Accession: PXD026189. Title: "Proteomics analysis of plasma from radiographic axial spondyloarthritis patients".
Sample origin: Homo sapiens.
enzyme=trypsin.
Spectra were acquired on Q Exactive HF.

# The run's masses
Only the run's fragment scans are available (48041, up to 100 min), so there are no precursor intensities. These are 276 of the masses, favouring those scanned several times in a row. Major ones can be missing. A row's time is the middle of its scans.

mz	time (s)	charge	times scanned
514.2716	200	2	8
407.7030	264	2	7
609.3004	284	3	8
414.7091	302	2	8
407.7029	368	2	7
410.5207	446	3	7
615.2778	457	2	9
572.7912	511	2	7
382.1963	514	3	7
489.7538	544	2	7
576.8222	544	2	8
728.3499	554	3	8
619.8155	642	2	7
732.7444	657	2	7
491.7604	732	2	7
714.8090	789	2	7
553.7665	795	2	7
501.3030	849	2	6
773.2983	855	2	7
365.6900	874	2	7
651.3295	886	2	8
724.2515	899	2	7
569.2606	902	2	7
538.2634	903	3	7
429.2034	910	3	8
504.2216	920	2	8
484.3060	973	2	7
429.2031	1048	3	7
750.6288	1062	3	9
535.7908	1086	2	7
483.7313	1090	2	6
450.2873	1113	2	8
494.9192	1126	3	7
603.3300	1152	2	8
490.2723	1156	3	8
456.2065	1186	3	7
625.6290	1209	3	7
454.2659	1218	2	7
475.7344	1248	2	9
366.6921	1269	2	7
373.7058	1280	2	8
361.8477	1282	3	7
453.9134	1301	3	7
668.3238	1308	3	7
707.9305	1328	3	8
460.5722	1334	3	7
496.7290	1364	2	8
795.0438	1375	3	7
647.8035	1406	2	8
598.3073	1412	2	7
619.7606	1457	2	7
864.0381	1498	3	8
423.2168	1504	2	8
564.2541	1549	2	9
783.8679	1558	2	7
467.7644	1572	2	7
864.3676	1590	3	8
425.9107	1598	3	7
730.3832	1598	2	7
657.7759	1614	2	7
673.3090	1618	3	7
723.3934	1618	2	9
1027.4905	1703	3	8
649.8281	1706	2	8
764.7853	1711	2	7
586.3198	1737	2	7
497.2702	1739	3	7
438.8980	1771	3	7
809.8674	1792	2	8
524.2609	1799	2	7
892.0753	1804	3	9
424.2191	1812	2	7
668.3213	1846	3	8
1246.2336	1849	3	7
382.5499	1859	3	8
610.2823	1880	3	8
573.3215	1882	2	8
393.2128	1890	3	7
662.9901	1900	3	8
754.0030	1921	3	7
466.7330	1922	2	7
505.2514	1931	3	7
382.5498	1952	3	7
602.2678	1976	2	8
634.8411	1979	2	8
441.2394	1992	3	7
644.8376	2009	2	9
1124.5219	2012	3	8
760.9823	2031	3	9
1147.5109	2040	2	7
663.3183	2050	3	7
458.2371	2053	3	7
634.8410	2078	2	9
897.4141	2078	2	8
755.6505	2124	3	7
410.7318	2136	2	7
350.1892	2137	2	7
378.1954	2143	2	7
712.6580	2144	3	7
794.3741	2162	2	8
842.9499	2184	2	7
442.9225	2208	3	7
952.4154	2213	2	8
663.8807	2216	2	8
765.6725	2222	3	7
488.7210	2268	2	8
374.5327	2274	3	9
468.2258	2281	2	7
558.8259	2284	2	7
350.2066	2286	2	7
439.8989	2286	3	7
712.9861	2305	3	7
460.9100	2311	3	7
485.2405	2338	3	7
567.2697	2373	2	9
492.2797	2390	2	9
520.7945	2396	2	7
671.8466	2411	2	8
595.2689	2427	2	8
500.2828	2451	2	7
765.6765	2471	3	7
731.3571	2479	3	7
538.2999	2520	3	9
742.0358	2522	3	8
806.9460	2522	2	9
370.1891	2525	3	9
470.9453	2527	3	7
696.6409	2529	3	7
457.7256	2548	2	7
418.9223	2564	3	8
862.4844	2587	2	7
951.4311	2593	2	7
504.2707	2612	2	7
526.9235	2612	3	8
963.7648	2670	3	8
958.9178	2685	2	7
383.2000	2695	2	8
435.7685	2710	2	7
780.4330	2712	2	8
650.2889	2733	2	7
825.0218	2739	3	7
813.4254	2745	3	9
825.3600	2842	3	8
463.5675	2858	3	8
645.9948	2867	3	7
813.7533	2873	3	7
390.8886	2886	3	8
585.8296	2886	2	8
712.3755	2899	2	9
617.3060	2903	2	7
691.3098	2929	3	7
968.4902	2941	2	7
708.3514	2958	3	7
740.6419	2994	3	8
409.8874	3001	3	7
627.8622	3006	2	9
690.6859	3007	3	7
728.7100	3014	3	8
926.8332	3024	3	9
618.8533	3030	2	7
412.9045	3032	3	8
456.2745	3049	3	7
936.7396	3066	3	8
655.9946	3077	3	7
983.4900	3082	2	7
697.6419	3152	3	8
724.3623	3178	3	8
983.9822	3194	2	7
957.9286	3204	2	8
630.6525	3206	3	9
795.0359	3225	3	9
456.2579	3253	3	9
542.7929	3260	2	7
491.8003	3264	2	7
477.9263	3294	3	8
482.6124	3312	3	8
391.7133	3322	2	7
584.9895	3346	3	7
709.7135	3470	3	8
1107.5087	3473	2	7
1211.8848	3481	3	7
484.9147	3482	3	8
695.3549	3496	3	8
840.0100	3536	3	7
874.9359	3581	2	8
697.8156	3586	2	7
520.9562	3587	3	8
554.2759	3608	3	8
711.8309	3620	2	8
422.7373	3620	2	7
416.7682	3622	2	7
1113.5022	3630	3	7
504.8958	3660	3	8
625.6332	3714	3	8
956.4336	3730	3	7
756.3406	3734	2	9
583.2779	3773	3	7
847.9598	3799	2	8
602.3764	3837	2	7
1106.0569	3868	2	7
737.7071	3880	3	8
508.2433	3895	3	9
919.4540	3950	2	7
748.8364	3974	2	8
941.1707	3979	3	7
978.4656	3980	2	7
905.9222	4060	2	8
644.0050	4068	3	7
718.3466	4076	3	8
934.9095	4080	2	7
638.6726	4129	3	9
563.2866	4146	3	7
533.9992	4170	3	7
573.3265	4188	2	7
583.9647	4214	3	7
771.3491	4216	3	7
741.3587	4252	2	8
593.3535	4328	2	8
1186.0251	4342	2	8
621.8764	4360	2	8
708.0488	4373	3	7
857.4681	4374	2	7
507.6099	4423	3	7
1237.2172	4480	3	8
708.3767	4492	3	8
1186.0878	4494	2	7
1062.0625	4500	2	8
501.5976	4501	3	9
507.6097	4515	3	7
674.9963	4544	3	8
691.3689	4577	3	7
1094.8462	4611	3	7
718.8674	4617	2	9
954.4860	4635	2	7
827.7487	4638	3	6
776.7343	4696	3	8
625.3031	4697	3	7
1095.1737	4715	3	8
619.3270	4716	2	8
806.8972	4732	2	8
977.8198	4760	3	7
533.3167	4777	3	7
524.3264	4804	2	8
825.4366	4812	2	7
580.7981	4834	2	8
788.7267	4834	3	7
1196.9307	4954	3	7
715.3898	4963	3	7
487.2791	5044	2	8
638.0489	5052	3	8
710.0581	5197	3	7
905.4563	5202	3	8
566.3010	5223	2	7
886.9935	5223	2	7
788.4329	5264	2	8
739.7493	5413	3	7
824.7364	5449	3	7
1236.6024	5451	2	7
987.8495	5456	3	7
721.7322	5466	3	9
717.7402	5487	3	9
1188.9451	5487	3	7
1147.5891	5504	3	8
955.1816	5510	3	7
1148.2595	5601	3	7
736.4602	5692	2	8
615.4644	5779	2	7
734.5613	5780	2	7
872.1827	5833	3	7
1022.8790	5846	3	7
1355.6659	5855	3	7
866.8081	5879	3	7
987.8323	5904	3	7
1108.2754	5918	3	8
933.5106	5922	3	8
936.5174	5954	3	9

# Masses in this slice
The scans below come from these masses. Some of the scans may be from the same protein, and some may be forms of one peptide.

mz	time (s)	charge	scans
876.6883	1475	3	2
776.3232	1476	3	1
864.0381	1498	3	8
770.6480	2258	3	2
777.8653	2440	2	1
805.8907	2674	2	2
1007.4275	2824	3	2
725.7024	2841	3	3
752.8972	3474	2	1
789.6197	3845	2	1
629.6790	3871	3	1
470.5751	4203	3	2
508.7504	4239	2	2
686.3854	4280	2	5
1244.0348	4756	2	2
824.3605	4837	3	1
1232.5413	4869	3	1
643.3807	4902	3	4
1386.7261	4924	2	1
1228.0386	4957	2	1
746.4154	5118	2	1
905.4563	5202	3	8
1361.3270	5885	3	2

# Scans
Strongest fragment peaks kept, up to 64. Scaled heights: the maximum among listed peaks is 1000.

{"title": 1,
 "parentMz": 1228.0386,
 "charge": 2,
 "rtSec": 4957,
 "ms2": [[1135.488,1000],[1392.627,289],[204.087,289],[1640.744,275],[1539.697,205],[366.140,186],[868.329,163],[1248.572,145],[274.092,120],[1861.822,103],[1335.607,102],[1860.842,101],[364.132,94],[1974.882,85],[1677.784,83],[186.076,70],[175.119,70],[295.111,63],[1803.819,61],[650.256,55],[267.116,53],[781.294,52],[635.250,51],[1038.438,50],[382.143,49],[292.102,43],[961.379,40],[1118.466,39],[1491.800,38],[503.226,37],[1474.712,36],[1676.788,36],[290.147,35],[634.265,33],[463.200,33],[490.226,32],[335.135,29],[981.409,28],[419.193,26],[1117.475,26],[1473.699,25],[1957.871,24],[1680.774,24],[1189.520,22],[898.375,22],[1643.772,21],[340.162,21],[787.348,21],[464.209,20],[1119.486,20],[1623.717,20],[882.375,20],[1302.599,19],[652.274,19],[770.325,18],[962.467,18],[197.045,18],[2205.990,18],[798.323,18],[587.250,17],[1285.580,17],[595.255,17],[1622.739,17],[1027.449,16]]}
Fragment assignments:
175.119 y1
290.147 y2
419.193 y3
490.226 y4
650.256 y5
781.294 y6
868.329 y7
981.409 y8
1038.438 y9
1135.488 y10
1248.572 y11
1335.607 y12
1392.627 y13
1539.697 y14
1640.744 y15
1803.819 y16
1860.842 y17
1974.882 y18
295.111 b2
382.143 b3
595.255 b5
652.274 b6
1117.475 y10-H2O
1118.466 y10-NH3
1622.739 y15-H2O
1623.717 y15-NH3
364.132 b3-H2O
463.200 b4-H2O
634.265 b6-H2O
635.250 b6-NH3
798.323 b7-NH3
898.375 b8-H2O
267.116 a2
335.135 int(NGY)
Rank 1: MYSVNGYTFGSLPGLSMC[+57.0215]AEDR 99%
From: Ceruloplasmin (CP, P00450)

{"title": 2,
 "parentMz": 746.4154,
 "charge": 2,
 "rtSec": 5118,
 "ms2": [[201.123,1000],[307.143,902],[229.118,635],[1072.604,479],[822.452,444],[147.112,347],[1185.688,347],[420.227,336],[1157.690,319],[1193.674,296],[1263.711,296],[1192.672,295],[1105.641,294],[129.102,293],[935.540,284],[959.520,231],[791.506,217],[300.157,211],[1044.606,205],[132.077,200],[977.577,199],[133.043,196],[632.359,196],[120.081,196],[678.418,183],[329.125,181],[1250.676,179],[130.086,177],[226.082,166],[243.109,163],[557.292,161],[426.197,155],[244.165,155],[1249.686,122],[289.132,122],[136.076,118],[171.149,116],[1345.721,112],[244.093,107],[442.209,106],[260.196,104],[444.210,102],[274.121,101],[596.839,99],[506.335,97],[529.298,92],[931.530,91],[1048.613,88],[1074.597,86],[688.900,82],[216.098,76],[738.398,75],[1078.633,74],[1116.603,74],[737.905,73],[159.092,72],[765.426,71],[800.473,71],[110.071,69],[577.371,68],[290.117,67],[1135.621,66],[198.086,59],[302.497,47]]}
Fragment assignments: -
Rank 1: unidentified

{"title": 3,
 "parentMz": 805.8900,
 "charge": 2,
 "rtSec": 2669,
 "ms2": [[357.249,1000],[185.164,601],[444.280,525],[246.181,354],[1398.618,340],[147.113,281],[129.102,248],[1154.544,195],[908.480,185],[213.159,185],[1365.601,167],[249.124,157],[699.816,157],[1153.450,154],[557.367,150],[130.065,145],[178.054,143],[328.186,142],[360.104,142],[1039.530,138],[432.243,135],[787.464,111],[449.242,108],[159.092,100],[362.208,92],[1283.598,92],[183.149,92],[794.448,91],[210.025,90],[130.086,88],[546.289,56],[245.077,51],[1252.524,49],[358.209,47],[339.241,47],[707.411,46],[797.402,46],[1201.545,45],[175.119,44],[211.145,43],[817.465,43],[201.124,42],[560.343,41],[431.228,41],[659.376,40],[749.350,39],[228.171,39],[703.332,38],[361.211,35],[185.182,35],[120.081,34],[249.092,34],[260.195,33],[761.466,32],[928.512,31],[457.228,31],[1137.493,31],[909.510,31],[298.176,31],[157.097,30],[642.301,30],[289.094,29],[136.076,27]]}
Fragment assignments:
147.113 y1
246.181 y2
361.211 y3
432.243 y4
560.343 y5
707.411 y6
794.448 y7
908.480 y8
1039.530 y9
1154.544 y10
1283.598 y11
642.301 y11++
1398.618 y12
699.816 y12++
749.350 y13++
213.159 b2
328.186 b3
457.228 b4
1365.601 b12
129.102 y1-H2O
130.086 y1-NH3
228.171 y2-H2O
185.164 a2
245.077 int(DE)
360.104 int(DED)
120.081 immonium F
Rank 1: LVDEDMNSFKADVK 99%
From: Inter-alpha-trypsin inhibitor heavy chain H3 (ITIH3, Q06033)

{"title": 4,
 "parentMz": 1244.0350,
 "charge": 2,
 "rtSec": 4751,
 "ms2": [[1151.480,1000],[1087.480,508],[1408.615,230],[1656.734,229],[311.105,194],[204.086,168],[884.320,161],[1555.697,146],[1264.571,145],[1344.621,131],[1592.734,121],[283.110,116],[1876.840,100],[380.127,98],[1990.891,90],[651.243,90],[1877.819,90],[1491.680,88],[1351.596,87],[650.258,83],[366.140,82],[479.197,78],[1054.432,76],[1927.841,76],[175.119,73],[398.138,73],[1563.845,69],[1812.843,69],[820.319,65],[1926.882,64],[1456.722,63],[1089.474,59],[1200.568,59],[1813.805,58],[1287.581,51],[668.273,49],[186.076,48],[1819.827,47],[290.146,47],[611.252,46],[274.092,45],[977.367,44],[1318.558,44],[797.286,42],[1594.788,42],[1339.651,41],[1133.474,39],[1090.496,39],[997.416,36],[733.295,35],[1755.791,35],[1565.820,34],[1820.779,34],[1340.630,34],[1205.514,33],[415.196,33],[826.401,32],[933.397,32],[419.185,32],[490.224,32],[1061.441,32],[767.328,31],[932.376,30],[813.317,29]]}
Against scan 1, this peptide measures about 31.99 Da heavier. The peaks in common include scan 1's y1, y2, y3, y4 and y5.
Fragment assignments:
175.119 y1
290.146 y2
419.185 y3
490.224 y4
650.258 y5
797.286 y6
884.320 y7
997.416 y8
1054.432 y9
1151.480 y10
1264.571 y11
1351.596 y12
1408.615 y13
1555.697 y14
1656.734 y15
1819.827 y16
1876.840 y17
1990.891 y18
311.105 b2
398.138 b3
611.252 b5
668.273 b6
932.376 b8
733.295 y6-CH4SO
820.319 y7-CH4SO
1087.480 y10-CH4SO
1133.474 y10-H2O
1200.568 y11-CH4SO
1344.621 y13-CH4SO
1491.680 y14-CH4SO
1592.734 y15-CH4SO
1755.791 y16-CH4SO
380.127 b3-H2O
479.197 b4-H2O
651.243 b6-NH3
813.317 b7-H2O
1061.441 b9-H2O
1205.514 b11-H2O
1318.558 b12-H2O
1820.779 b17-NH3
283.110 a2
Rank 1: M[+15.9949]YSVNGYTFGSLPGLSM[+15.9949]C[+57.0215]AEDR 99%
From: Ceruloplasmin (CP, P00450)

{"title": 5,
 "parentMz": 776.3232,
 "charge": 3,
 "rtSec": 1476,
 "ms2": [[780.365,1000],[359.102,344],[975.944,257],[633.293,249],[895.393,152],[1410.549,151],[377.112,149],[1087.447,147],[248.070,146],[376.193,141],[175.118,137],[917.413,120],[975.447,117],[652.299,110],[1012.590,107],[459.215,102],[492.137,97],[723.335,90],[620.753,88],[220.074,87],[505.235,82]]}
Fragment assignments:
175.118 y1
652.299 y5
723.335 y6
780.365 y7
917.413 y8
459.215 y8++
620.753 y10++
975.944 y16++
377.112 b3
492.137 b4
1087.447 b9
1410.549 b11
359.102 b3-H2O
Rank 1: C[+57.0215]TDDVRPQDC[+57.0215]YHGAGEQYR 90%
From: Hepatocyte growth factor-like protein (MST1, P26927) (or a close relative)

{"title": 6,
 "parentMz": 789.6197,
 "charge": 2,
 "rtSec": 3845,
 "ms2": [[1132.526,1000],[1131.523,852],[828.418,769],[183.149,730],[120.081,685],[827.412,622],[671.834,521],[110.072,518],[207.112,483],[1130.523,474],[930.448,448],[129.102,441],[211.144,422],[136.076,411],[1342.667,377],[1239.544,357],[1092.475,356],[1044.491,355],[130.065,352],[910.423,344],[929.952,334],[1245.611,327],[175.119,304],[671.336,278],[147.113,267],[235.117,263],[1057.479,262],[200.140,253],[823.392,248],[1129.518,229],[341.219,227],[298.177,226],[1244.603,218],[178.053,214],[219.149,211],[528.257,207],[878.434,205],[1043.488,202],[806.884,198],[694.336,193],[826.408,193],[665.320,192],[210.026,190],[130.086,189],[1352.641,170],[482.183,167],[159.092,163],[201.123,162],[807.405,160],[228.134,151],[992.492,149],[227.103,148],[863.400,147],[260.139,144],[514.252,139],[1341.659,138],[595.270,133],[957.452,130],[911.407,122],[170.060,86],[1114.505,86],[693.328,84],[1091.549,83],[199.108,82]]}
Fragment assignments: -
Rank 1: no peptide assigned

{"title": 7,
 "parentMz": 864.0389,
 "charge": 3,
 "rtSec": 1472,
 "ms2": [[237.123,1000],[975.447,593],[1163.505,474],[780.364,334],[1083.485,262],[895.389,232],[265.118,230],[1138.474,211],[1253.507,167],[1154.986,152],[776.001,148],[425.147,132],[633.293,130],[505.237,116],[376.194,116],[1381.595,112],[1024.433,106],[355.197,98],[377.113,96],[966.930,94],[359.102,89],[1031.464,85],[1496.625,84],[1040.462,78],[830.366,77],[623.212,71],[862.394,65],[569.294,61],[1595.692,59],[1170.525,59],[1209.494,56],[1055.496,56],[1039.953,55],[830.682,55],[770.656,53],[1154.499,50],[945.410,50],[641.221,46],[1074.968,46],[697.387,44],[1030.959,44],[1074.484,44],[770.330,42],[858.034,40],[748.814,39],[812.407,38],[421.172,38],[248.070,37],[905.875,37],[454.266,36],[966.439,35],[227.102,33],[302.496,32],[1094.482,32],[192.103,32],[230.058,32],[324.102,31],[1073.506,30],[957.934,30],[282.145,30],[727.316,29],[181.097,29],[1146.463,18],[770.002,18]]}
Fragment assignments:
376.194 y3
505.237 y4
633.293 y5
780.364 y6
895.389 y7
1024.433 y8
1138.474 y9
1253.507 y10
1381.595 y11
1496.625 y12
748.814 y12++
1595.692 y13
862.394 y14++
975.447 y16++
1083.485 y18++
1163.505 y19++
776.001 y19+++
265.118 b2
425.147 b3
641.221 b5
1094.482 b9
905.875 b15++
966.439 y16-H2O++
966.930 y16-NH3++
1030.959 y17-H2O++
1074.484 y18-H2O++
1074.968 y18-NH3++
1154.499 y19-H2O++
1154.986 y19-NH3++
623.212 b5-H2O
237.123 a2
858.034 p-H2O+++
227.102 int(EP)
230.058 int(C[+57.0215]S-H2O)
248.070 int(C[+57.0215]S)
324.102 int(YC[+57.0215])
355.197 int(PEK)
359.102 int(C[+57.0215]SE-H2O)
377.113 int(C[+57.0215]SE)
454.266 int(PEKV)
569.294 int(PEKVD)
697.387 int(PEKVDK)
1031.464 y17-H2O++ iso1
Rank 1: TYC[+57.0215]SEPEKVDKDNEDFQESNR 99%
From: Ceruloplasmin (CP, P00450)

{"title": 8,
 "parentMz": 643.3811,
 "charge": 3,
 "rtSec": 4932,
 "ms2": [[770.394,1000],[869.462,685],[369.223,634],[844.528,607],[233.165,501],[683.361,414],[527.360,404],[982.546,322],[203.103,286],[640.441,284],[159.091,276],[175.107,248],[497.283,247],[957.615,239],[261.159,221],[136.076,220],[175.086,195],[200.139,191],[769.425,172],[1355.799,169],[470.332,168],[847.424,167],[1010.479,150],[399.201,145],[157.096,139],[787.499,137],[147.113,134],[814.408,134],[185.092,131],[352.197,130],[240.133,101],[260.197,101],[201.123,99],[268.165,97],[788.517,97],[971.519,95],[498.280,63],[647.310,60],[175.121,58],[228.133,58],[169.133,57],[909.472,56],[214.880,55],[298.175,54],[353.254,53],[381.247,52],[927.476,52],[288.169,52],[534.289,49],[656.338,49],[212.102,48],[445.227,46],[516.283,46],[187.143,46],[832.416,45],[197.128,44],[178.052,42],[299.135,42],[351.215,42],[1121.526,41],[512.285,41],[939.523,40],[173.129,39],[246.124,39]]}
Fragment assignments:
147.113 y1
260.197 y2
187.143 y3++
470.332 y4
527.360 y5
640.441 y6
787.499 y7
844.528 y8
957.615 y9
1355.799 y12
203.103 b2
445.227 b4
971.519 b8
185.092 b2-H2O
298.175 b3-H2O
534.289 b9-NH3++
769.425 b14-H2O++
175.107 a2
268.165 int(LGP)
381.247 int(LGPI)
399.201 int(PVW[+15.9949])
512.285 int(PVW[+15.9949]L)
159.091 immonium W
Rank 1: TTIEKPVW[+15.9949]LGFLGPIIK 70%; TTIEKP[+15.9949]VWLGFLGPIIK 5%
From: Ceruloplasmin (CP, P00450), if the peptide is right

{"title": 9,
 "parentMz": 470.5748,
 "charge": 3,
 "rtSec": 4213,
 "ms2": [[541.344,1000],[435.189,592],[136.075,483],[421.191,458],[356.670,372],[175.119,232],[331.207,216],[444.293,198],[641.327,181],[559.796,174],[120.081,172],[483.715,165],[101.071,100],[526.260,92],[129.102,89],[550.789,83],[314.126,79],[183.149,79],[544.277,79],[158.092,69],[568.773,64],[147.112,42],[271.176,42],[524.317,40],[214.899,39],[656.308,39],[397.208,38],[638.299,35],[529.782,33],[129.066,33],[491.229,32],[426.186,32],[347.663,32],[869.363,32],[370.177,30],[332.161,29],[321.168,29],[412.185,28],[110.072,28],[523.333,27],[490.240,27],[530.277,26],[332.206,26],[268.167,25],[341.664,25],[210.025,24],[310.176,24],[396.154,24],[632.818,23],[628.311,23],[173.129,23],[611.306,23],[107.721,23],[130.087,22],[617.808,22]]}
Fragment assignments:
175.119 y1
331.207 y3
444.293 y4
541.344 y5
271.176 y5++
559.796 y10++
641.327 y11++
129.066 b2
869.363 b8
158.092 y1-NH3
524.317 y5-NH3
550.789 y10-H2O++
632.818 y11-NH3++
101.071 a2
268.167 int(PIG)
332.161 int(AYP)
136.075 immonium Y
Rank 1: GAYPLSIEPIGVR with a calcium ion in place of two protons (+37.947 Da) (unlocalised) 90%
From: Ceruloplasmin (CP, P00450)

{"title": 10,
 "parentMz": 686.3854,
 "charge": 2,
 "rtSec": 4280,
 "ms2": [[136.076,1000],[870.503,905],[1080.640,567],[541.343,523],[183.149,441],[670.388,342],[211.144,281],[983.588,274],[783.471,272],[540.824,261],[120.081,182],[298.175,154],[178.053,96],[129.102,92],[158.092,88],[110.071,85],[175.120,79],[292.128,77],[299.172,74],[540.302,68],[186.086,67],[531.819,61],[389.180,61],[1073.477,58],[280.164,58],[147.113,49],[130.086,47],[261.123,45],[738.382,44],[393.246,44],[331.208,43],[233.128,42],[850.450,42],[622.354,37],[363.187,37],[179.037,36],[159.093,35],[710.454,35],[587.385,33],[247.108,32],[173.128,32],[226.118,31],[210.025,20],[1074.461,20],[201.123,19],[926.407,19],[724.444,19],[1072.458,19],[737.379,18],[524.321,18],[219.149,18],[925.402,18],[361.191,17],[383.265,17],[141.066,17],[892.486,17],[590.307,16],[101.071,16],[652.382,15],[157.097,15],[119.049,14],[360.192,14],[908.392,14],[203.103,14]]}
Compared with scan 9, the neutral mass is about 37.95 Da lighter. The peaks in common include that scan's y1, y3 and y5. Shifted by that mass, divided by the ion's charge: scan 9's y10++ to 540.824, y11++ to 622.354.
Fragment assignments:
175.120 y1
331.208 y3
541.343 y5
670.388 y6
783.471 y7
870.503 y8
983.588 y9
1080.640 y10
540.824 y10++
622.354 y11++
292.128 b3
389.180 b4
158.092 y1-NH3
524.321 y5-NH3
652.382 y6-H2O
531.819 y10-H2O++
101.071 a2
129.102 int(GV-CO)
157.097 int(GV)
173.128 int(LS-CO)
183.149 int(PL-CO)
201.123 int(LS)
211.144 int(PL)
233.128 int(YP-CO)
261.123 int(YP)
280.164 int(PLS-H2O)
298.175 int(PLS)
540.302 int(PLSIE)
136.076 immonium Y
Rank 1: GAYPLSIEPIGVR 99%
From: Ceruloplasmin (CP, P00450)

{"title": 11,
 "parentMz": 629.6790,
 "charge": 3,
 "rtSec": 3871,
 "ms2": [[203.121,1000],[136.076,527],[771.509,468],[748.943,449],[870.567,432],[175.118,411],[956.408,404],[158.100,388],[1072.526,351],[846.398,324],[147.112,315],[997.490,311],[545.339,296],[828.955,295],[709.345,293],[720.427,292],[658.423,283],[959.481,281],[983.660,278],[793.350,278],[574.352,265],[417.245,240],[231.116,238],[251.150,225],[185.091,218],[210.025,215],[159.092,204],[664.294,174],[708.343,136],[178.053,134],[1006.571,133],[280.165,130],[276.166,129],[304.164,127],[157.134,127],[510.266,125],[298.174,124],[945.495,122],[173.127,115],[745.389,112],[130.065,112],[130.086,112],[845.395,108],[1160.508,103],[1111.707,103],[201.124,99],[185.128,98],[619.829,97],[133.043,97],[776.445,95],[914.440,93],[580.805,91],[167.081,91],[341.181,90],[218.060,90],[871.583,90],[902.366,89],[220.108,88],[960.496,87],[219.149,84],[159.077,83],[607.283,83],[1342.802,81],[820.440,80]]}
Fragment assignments:
175.118 y1
304.164 y2
417.245 y3
545.339 y4
658.423 y5
771.509 y6
870.567 y7
983.660 y8
1111.707 y9
1342.802 y12
720.427 y13++
748.943 y14++
828.955 y15++
231.116 b2
820.440 y15-NH3++
203.121 a2
133.043 immonium C(cam)
Rank 1: MVC[+57.0215]GPSGSQLVLLKLER 99%
From: Hepatocyte growth factor-like protein (MST1, P26927)

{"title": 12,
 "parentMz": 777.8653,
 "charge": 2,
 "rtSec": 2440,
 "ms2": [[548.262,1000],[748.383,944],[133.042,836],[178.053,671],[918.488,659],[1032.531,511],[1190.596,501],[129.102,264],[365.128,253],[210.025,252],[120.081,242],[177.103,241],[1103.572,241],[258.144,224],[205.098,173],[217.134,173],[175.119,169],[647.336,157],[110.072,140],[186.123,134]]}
Fragment assignments:
548.262 y5
647.336 y6
748.383 y7
918.488 y9
1032.531 y10
1103.572 y11
1190.596 y12
205.098 b2
365.128 b3
129.102 y1-H2O
258.144 y2-NH3
177.103 a2
120.081 immonium F
133.042 immonium C(cam)
Rank 1: GFC[+57.0215]SANGITVSADQK 99%
From: Serum paraoxonase/lactonase 3 (PON3, Q15166)

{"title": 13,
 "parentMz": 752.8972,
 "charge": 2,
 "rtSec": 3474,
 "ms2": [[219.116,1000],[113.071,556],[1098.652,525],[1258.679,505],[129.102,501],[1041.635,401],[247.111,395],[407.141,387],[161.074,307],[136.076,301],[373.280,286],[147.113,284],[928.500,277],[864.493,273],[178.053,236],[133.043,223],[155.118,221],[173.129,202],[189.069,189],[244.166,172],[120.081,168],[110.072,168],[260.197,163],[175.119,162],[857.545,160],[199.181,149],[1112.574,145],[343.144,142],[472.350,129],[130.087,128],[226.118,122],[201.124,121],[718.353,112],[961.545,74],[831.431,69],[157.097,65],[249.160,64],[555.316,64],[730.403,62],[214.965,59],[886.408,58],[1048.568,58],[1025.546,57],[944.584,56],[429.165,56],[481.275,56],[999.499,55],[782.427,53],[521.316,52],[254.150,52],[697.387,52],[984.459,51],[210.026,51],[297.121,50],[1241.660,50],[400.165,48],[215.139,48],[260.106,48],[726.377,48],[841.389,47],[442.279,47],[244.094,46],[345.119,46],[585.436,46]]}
Fragment assignments:
147.113 y1
260.197 y2
373.280 y3
472.350 y4
585.436 y5
857.545 y8
944.584 y9
1041.635 y10
521.316 y10++
1098.652 y11
1258.679 y12
247.111 b2
407.141 b3
129.102 y1-H2O
130.087 y1-NH3
1241.660 y12-NH3
343.144 b3-CH4SO
400.165 b4-CH4SO
219.116 a2
260.106 int(VC[+57.0215])
133.043 immonium C(cam)
Rank 1: M[+15.9949]VC[+57.0215]GPSGSQLVLLK 99%
From: Hepatocyte growth factor-like protein (MST1, P26927)

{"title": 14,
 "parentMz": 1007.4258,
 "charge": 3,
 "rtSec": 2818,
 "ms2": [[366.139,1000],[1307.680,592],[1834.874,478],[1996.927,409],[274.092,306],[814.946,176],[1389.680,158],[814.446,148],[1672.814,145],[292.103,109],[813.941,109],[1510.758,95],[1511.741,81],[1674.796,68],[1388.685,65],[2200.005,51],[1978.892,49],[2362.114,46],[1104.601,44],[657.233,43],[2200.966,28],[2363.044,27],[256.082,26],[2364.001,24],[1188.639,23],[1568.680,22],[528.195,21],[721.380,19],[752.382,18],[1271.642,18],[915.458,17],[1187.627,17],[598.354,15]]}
Fragment assignments: -
Rank 1: no peptide assigned

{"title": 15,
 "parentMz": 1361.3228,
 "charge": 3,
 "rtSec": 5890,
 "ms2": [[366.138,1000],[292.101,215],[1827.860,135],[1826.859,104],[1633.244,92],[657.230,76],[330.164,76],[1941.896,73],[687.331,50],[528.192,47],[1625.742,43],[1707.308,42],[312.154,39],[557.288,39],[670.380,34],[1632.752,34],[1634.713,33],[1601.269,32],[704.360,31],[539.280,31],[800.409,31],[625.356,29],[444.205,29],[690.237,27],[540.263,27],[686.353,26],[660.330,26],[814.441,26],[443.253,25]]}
Fragment assignments:
625.356 y5
1827.860 y15
1941.896 y16
1633.244 y28++
330.164 b3
443.253 b4
557.288 b5
670.380 b6
312.154 b3-H2O
539.280 b5-H2O
540.263 b5-NH3
800.409 b7-NH3
444.205 int(DTIN)
Rank 1: IDTINLFPATLFDAYM[+15.9949]VAQNPGEWMLSC[+57.0215]QNLN[+0.9840]HLK 25%; IDTINLFPATLFDAYM[+15.9949]VAQN[+0.9840]PGEWMLSC[+57.0215]QNLNHLK 10%; IDTINLFPATLFDAYM[+15.9949]VAQNPGEWMLSC[+57.0215]Q[+0.9840]NLNHLK 10%; IDTINLFPATLFDAYM[+15.9949]VAQNPGEWMLSC[+57.0215]QN[+0.9840]LNHLK 5%
From: Ceruloplasmin (CP, P00450), if the peptide is right

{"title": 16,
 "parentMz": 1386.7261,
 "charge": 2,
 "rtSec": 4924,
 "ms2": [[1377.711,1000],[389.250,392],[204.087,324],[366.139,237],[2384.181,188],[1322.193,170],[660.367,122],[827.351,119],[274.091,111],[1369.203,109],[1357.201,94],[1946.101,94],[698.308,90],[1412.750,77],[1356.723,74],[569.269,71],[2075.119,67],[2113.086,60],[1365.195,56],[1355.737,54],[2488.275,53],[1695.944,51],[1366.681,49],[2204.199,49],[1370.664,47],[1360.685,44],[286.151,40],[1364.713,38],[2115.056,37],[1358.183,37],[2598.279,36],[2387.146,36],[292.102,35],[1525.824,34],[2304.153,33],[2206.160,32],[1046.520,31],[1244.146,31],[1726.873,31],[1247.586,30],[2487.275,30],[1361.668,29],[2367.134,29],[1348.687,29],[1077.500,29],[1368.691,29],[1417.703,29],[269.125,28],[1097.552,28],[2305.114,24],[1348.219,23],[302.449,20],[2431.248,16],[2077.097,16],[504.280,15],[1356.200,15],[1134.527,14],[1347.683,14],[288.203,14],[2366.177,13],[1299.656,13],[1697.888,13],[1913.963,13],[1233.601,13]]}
Fragment assignments:
288.203 y2
389.250 y3
504.280 y4
660.367 y6
1046.520 y9
1355.737 y12
1412.750 y13
1525.824 y14
1695.944 y16
1946.101 y18
2075.119 y19
2204.199 y20
2487.275 y23
1244.146 y23++
1322.193 y24++
286.151 b2
569.269 b5
698.308 b6
827.351 b7
1077.500 b9
1134.527 b10
1247.586 b11
1360.685 b12
1417.703 b13
2113.086 b19
2384.181 b22
2598.279 b24
1299.656 b24++
269.125 b2-NH3
1097.552 b20-H2O++
2366.177 b22-H2O
2367.134 b22-NH3
1377.711 p-H2O++
2488.275 y23 iso1
Rank 1: ERGPEEEHLGILGPVIWAEVGDTIR 99%
From: Ceruloplasmin (CP, P00450)

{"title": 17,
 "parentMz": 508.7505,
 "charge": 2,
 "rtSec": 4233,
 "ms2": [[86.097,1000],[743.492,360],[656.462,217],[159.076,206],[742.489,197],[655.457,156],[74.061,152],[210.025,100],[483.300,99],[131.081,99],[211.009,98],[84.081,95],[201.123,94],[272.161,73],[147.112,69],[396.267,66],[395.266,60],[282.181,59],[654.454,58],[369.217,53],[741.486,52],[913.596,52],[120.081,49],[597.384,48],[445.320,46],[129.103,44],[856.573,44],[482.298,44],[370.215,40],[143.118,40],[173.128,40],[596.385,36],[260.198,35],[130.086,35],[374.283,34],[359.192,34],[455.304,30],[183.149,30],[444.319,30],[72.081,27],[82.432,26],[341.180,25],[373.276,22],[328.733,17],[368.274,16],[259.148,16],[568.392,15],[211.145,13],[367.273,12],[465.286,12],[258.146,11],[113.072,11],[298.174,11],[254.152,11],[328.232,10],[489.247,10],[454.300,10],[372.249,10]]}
Fragment assignments: -
Rank 1: no reliable match

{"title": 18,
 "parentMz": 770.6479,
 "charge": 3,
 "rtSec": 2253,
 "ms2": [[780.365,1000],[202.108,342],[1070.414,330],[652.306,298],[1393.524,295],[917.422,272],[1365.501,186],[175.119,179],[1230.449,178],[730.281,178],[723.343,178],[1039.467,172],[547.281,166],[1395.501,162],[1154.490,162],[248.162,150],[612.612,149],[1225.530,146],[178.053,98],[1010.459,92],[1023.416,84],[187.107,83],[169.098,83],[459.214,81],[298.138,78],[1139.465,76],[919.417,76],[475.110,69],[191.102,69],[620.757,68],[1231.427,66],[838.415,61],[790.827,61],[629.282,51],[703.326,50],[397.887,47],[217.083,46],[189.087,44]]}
Relative to scan 5, the neutral mass is about 17.03 Da lighter. Recurring here: scan 5's y1, y5, y6, y7, y8, y8++ and y10++. Moved by the same mass: scan 5's b4 to 475.110, b9 to 1070.414, b11 to 1393.524.
Fragment assignments:
175.119 y1
652.306 y5
723.343 y6
780.365 y7
917.422 y8
459.214 y8++
620.757 y10++
790.827 y13++
475.110 b4
730.281 b6
1070.414 b9
1230.449 b10
1393.524 b11
189.087 int(TD-CO)
217.083 int(TD)
Rank 1: C[+39.9949]TDDVRPQDC[+57.0215]YHGAGEQYR 70%
From: Hepatocyte growth factor-like protein (MST1, P26927) (or a close relative), if the peptide is right

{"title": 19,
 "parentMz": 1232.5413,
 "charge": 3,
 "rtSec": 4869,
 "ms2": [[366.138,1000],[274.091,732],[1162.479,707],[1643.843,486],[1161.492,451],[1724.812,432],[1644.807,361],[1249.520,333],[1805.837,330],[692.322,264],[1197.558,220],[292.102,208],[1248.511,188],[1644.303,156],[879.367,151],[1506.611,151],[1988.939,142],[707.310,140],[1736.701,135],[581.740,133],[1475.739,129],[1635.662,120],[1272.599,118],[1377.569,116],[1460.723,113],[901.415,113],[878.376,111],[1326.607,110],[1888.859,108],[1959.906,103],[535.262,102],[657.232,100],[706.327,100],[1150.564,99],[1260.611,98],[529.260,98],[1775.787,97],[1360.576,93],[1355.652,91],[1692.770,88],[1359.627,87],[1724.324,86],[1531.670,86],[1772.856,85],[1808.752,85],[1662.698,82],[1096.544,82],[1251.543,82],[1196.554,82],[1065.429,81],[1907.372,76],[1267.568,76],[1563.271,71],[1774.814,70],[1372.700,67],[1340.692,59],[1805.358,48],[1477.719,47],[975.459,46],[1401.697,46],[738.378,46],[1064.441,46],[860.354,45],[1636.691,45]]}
Fragment assignments:
535.262 y4
707.310 y6
879.367 y8
1065.429 y10
1162.479 y11
581.740 y11++
1249.520 y12
1377.569 y13
1506.611 y14
1635.662 y15
1736.701 y16
529.260 b5
692.322 b6
975.459 b9
1267.568 b11
1531.670 b13
1662.698 b14
1775.787 b15
1888.859 b16
1959.906 b17
860.354 y16-NH3++
Rank 1: ADDKVYPGEQ[+0.9840]YTYMLLATEEQSPGEGDGN[+0.9840]C[+57.0215]VTR 85%
From: Ceruloplasmin (CP, P00450)

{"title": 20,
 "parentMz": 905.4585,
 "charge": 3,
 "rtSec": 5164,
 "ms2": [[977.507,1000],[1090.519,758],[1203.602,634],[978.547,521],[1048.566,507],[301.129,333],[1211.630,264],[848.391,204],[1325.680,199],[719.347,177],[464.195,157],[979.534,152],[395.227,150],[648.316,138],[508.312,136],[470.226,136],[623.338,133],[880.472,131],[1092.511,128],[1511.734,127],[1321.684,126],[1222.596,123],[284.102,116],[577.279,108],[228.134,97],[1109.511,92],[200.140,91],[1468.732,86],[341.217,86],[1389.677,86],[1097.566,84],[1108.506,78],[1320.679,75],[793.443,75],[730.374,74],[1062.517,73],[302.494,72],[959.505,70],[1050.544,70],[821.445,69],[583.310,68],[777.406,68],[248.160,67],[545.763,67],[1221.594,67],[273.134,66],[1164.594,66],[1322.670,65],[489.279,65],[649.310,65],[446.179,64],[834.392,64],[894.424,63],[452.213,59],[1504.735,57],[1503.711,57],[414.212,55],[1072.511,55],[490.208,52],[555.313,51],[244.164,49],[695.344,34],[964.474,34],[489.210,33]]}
Fragment assignments:
248.160 y2
395.227 y3
508.312 y4
623.338 y5
793.443 y7
880.472 y8
1048.566 y10
1211.630 y11
1325.680 y12
301.129 b2
464.195 b3
577.279 b4
648.316 b5
719.347 b6
848.391 b7
1090.519 b9
545.763 b9++
1203.602 b10
1389.677 b11
695.344 b11++
1503.711 b12
446.179 b3-H2O
1072.511 b9-H2O
273.134 a2
1062.517 a9
414.212 int(IWN)
470.226 int(PSGID)
583.310 int(PSGIDI)
Rank 1: HYYIAAEEIIWNYAPSGIDIFTK 99%
From: Ceruloplasmin (CP, P00450)

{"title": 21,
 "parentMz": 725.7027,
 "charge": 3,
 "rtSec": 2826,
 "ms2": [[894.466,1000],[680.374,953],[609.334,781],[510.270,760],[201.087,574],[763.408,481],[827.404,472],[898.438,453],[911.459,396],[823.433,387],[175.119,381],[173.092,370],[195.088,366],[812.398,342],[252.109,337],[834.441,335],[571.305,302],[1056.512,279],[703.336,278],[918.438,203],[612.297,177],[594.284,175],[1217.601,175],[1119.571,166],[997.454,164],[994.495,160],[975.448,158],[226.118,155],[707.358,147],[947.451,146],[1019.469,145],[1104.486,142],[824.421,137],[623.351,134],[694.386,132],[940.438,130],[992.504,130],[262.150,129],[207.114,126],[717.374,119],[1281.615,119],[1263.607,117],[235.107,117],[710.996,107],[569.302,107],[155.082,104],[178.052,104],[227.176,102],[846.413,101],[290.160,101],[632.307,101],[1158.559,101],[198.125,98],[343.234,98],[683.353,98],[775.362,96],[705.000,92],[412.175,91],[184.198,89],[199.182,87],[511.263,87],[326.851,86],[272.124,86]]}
Fragment assignments:
175.119 y1
510.270 y4
609.334 y5
680.374 y6
827.404 y7
898.438 y8
1056.512 y10
1281.615 y12
201.087 b2
272.124 b3
823.433 b8
894.466 b9
1119.571 b11
763.408 y7-CH4SO
834.441 y8-CH4SO
1263.607 y12-H2O
632.307 y12-H2O++
717.374 y14-H2O++
569.302 b6-H2O
775.362 b16-NH3++
824.421 b17-H2O++
918.438 b19-H2O++
173.092 a2
198.125 int(PQ-CO)
226.118 int(PQ)
Rank 1: AEATTLHVAPQGTAM[+15.9949]AVSTFR 99%
From: Complement component C8 gamma chain (C8G, P07360)

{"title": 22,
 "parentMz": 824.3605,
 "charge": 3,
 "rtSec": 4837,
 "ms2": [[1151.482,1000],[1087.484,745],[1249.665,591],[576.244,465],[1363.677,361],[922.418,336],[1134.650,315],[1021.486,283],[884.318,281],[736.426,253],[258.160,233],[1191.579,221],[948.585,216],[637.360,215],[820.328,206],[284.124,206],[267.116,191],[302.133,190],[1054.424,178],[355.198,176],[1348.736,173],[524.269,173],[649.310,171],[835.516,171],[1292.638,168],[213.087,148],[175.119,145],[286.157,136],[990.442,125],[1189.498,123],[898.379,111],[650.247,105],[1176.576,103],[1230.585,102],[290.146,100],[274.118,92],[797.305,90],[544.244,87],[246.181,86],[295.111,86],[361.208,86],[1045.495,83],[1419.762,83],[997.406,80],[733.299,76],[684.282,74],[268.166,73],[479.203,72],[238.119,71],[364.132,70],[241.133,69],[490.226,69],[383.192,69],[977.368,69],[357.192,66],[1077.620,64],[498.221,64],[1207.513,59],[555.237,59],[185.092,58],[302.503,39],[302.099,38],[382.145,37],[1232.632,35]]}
Against scan 4, this peptide measures about 16.00 Da lighter. Shared peaks include that scan's y1, y2, y4, y7, y8, y9 and y10. Shifted by that mass: scan 4's b2 to 295.111, b3 to 382.145.
Fragment assignments:
175.119 y1
290.146 y2
490.226 y4
884.318 y7
997.406 y8
1054.424 y9
1151.482 y10
576.244 y10++
295.111 b2
382.145 b3
1207.513 b11
820.328 y7-CH4SO
1087.484 y10-CH4SO
544.244 y10-CH4SO++
364.132 b3-H2O
898.379 b8-H2O
1189.498 b11-H2O
267.116 a2
268.166 int(LPG)
355.198 int(GSLP)
Rank 1: MYSVNGYTFGSLPGLSM[+15.9949]C[+57.0215]AEDR 99%
From: Ceruloplasmin (CP, P00450)

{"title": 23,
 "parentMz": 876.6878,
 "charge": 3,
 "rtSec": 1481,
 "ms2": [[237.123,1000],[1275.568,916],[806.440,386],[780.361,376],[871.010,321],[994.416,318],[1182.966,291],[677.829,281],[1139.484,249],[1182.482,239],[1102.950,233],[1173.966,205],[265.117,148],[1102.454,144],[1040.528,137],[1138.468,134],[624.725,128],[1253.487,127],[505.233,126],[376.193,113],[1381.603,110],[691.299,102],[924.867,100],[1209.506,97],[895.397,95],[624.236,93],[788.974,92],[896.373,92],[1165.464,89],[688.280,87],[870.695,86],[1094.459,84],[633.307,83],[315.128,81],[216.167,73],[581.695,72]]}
Against scan 7, the neutral mass is about 37.95 Da heavier. Shared peaks include scan 7's y3, y4, y5, y6, y7, y9, y10 and y11. Moved by the same mass, divided by the ion's charge: scan 7's b15++ to 924.867, y16++ to 994.416, y18++ to 1102.454, y19++ to 1182.482.
Fragment assignments:
376.193 y3
505.233 y4
633.307 y5
780.361 y6
895.397 y7
1138.468 y9
1253.487 y10
1381.603 y11
691.299 y11++
994.416 y16++
1102.454 y18++
1182.482 y19++
265.117 b2
624.236 b10++
688.280 b11++
924.867 b15++
1173.966 y19-NH3++
237.123 a2
870.695 p-H2O+++
871.010 p-NH3+++
1102.950 y18++ iso1
Rank 1: TYC[+57.0215]SEPEKVDKDNEDFQESNR and a calcium ion in place of two protons (+37.947 Da), position not fixed by the fragments 90%
From: Ceruloplasmin (CP, P00450)

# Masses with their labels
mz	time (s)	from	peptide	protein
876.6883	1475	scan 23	TYC[+57.0215]SEPEKVDKDNEDFQESNR with a calcium ion in place of two protons (+37.947 Da) (unlocalised)	CP
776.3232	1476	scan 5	C[+57.0215]TDDVRPQDC[+57.0215]YHGAGEQYR	MST1 (or a close relative)
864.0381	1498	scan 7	TYC[+57.0215]SEPEKVDKDNEDFQESNR	CP
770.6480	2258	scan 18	C[+39.9949]TDDVRPQDC[+57.0215]YHGAGEQYR (uncertain)	MST1 (or a close relative), if the peptide is right
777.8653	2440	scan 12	GFC[+57.0215]SANGITVSADQK	PON3
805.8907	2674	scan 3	LVDEDMNSFKADVK	ITIH3
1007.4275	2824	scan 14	unassigned	-
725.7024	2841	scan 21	AEATTLHVAPQGTAM[+15.9949]AVSTFR	C8G
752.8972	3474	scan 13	M[+15.9949]VC[+57.0215]GPSGSQLVLLK	MST1
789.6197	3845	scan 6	unassigned	-
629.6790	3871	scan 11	MVC[+57.0215]GPSGSQLVLLKLER	MST1
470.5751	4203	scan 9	GAYPLSIEPIGVR with a calcium ion in place of two protons (+37.947 Da) (unlocalised)	CP
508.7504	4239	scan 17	unassigned	-
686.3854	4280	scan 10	GAYPLSIEPIGVR	CP
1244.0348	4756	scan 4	M[+15.9949]YSVNGYTFGSLPGLSM[+15.9949]C[+57.0215]AEDR	CP
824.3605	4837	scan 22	MYSVNGYTFGSLPGLSM[+15.9949]C[+57.0215]AEDR	CP
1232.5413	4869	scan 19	ADDKVYPGEQ[+0.9840]YTYMLLATEEQSPGEGDGN[+0.9840]C[+57.0215]VTR	CP
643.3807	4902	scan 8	TTIEKPVW[+15.9949]LGFLGPIIK (uncertain)	CP, if the peptide is right
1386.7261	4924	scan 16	ERGPEEEHLGILGPVIWAEVGDTIR	CP
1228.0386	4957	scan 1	MYSVNGYTFGSLPGLSMC[+57.0215]AEDR	CP
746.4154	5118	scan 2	unassigned	-
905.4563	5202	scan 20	HYYIAAEEIIWNYAPSGIDIFTK	CP
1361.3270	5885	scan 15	IDTINLFPATLFDAYM[+15.9949]VAQNPGEWMLSC[+57.0215]QNLN[+0.9840]HLK (only a guess)	CP, if the peptide is right

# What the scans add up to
- Scans 1, 4, 7, 9, 10, 16, 19, 20, 22 and 23: 6 peptides of Ceruloplasmin (CP, P00450). These scans cover residues 145-177, 238-280, 373-395, 438-462 and 469-481 of its 1065 residues. Scans 8 and 15 may belong here too.
- Scans 5, 11 and 13: 3 peptides of Hepatocyte growth factor-like protein (MST1, P26927). These scans cover residues 361-379 and 560-576 of its 711 residues. 1 of the peptides could also come from a close relative. Scan 18 may belong here too.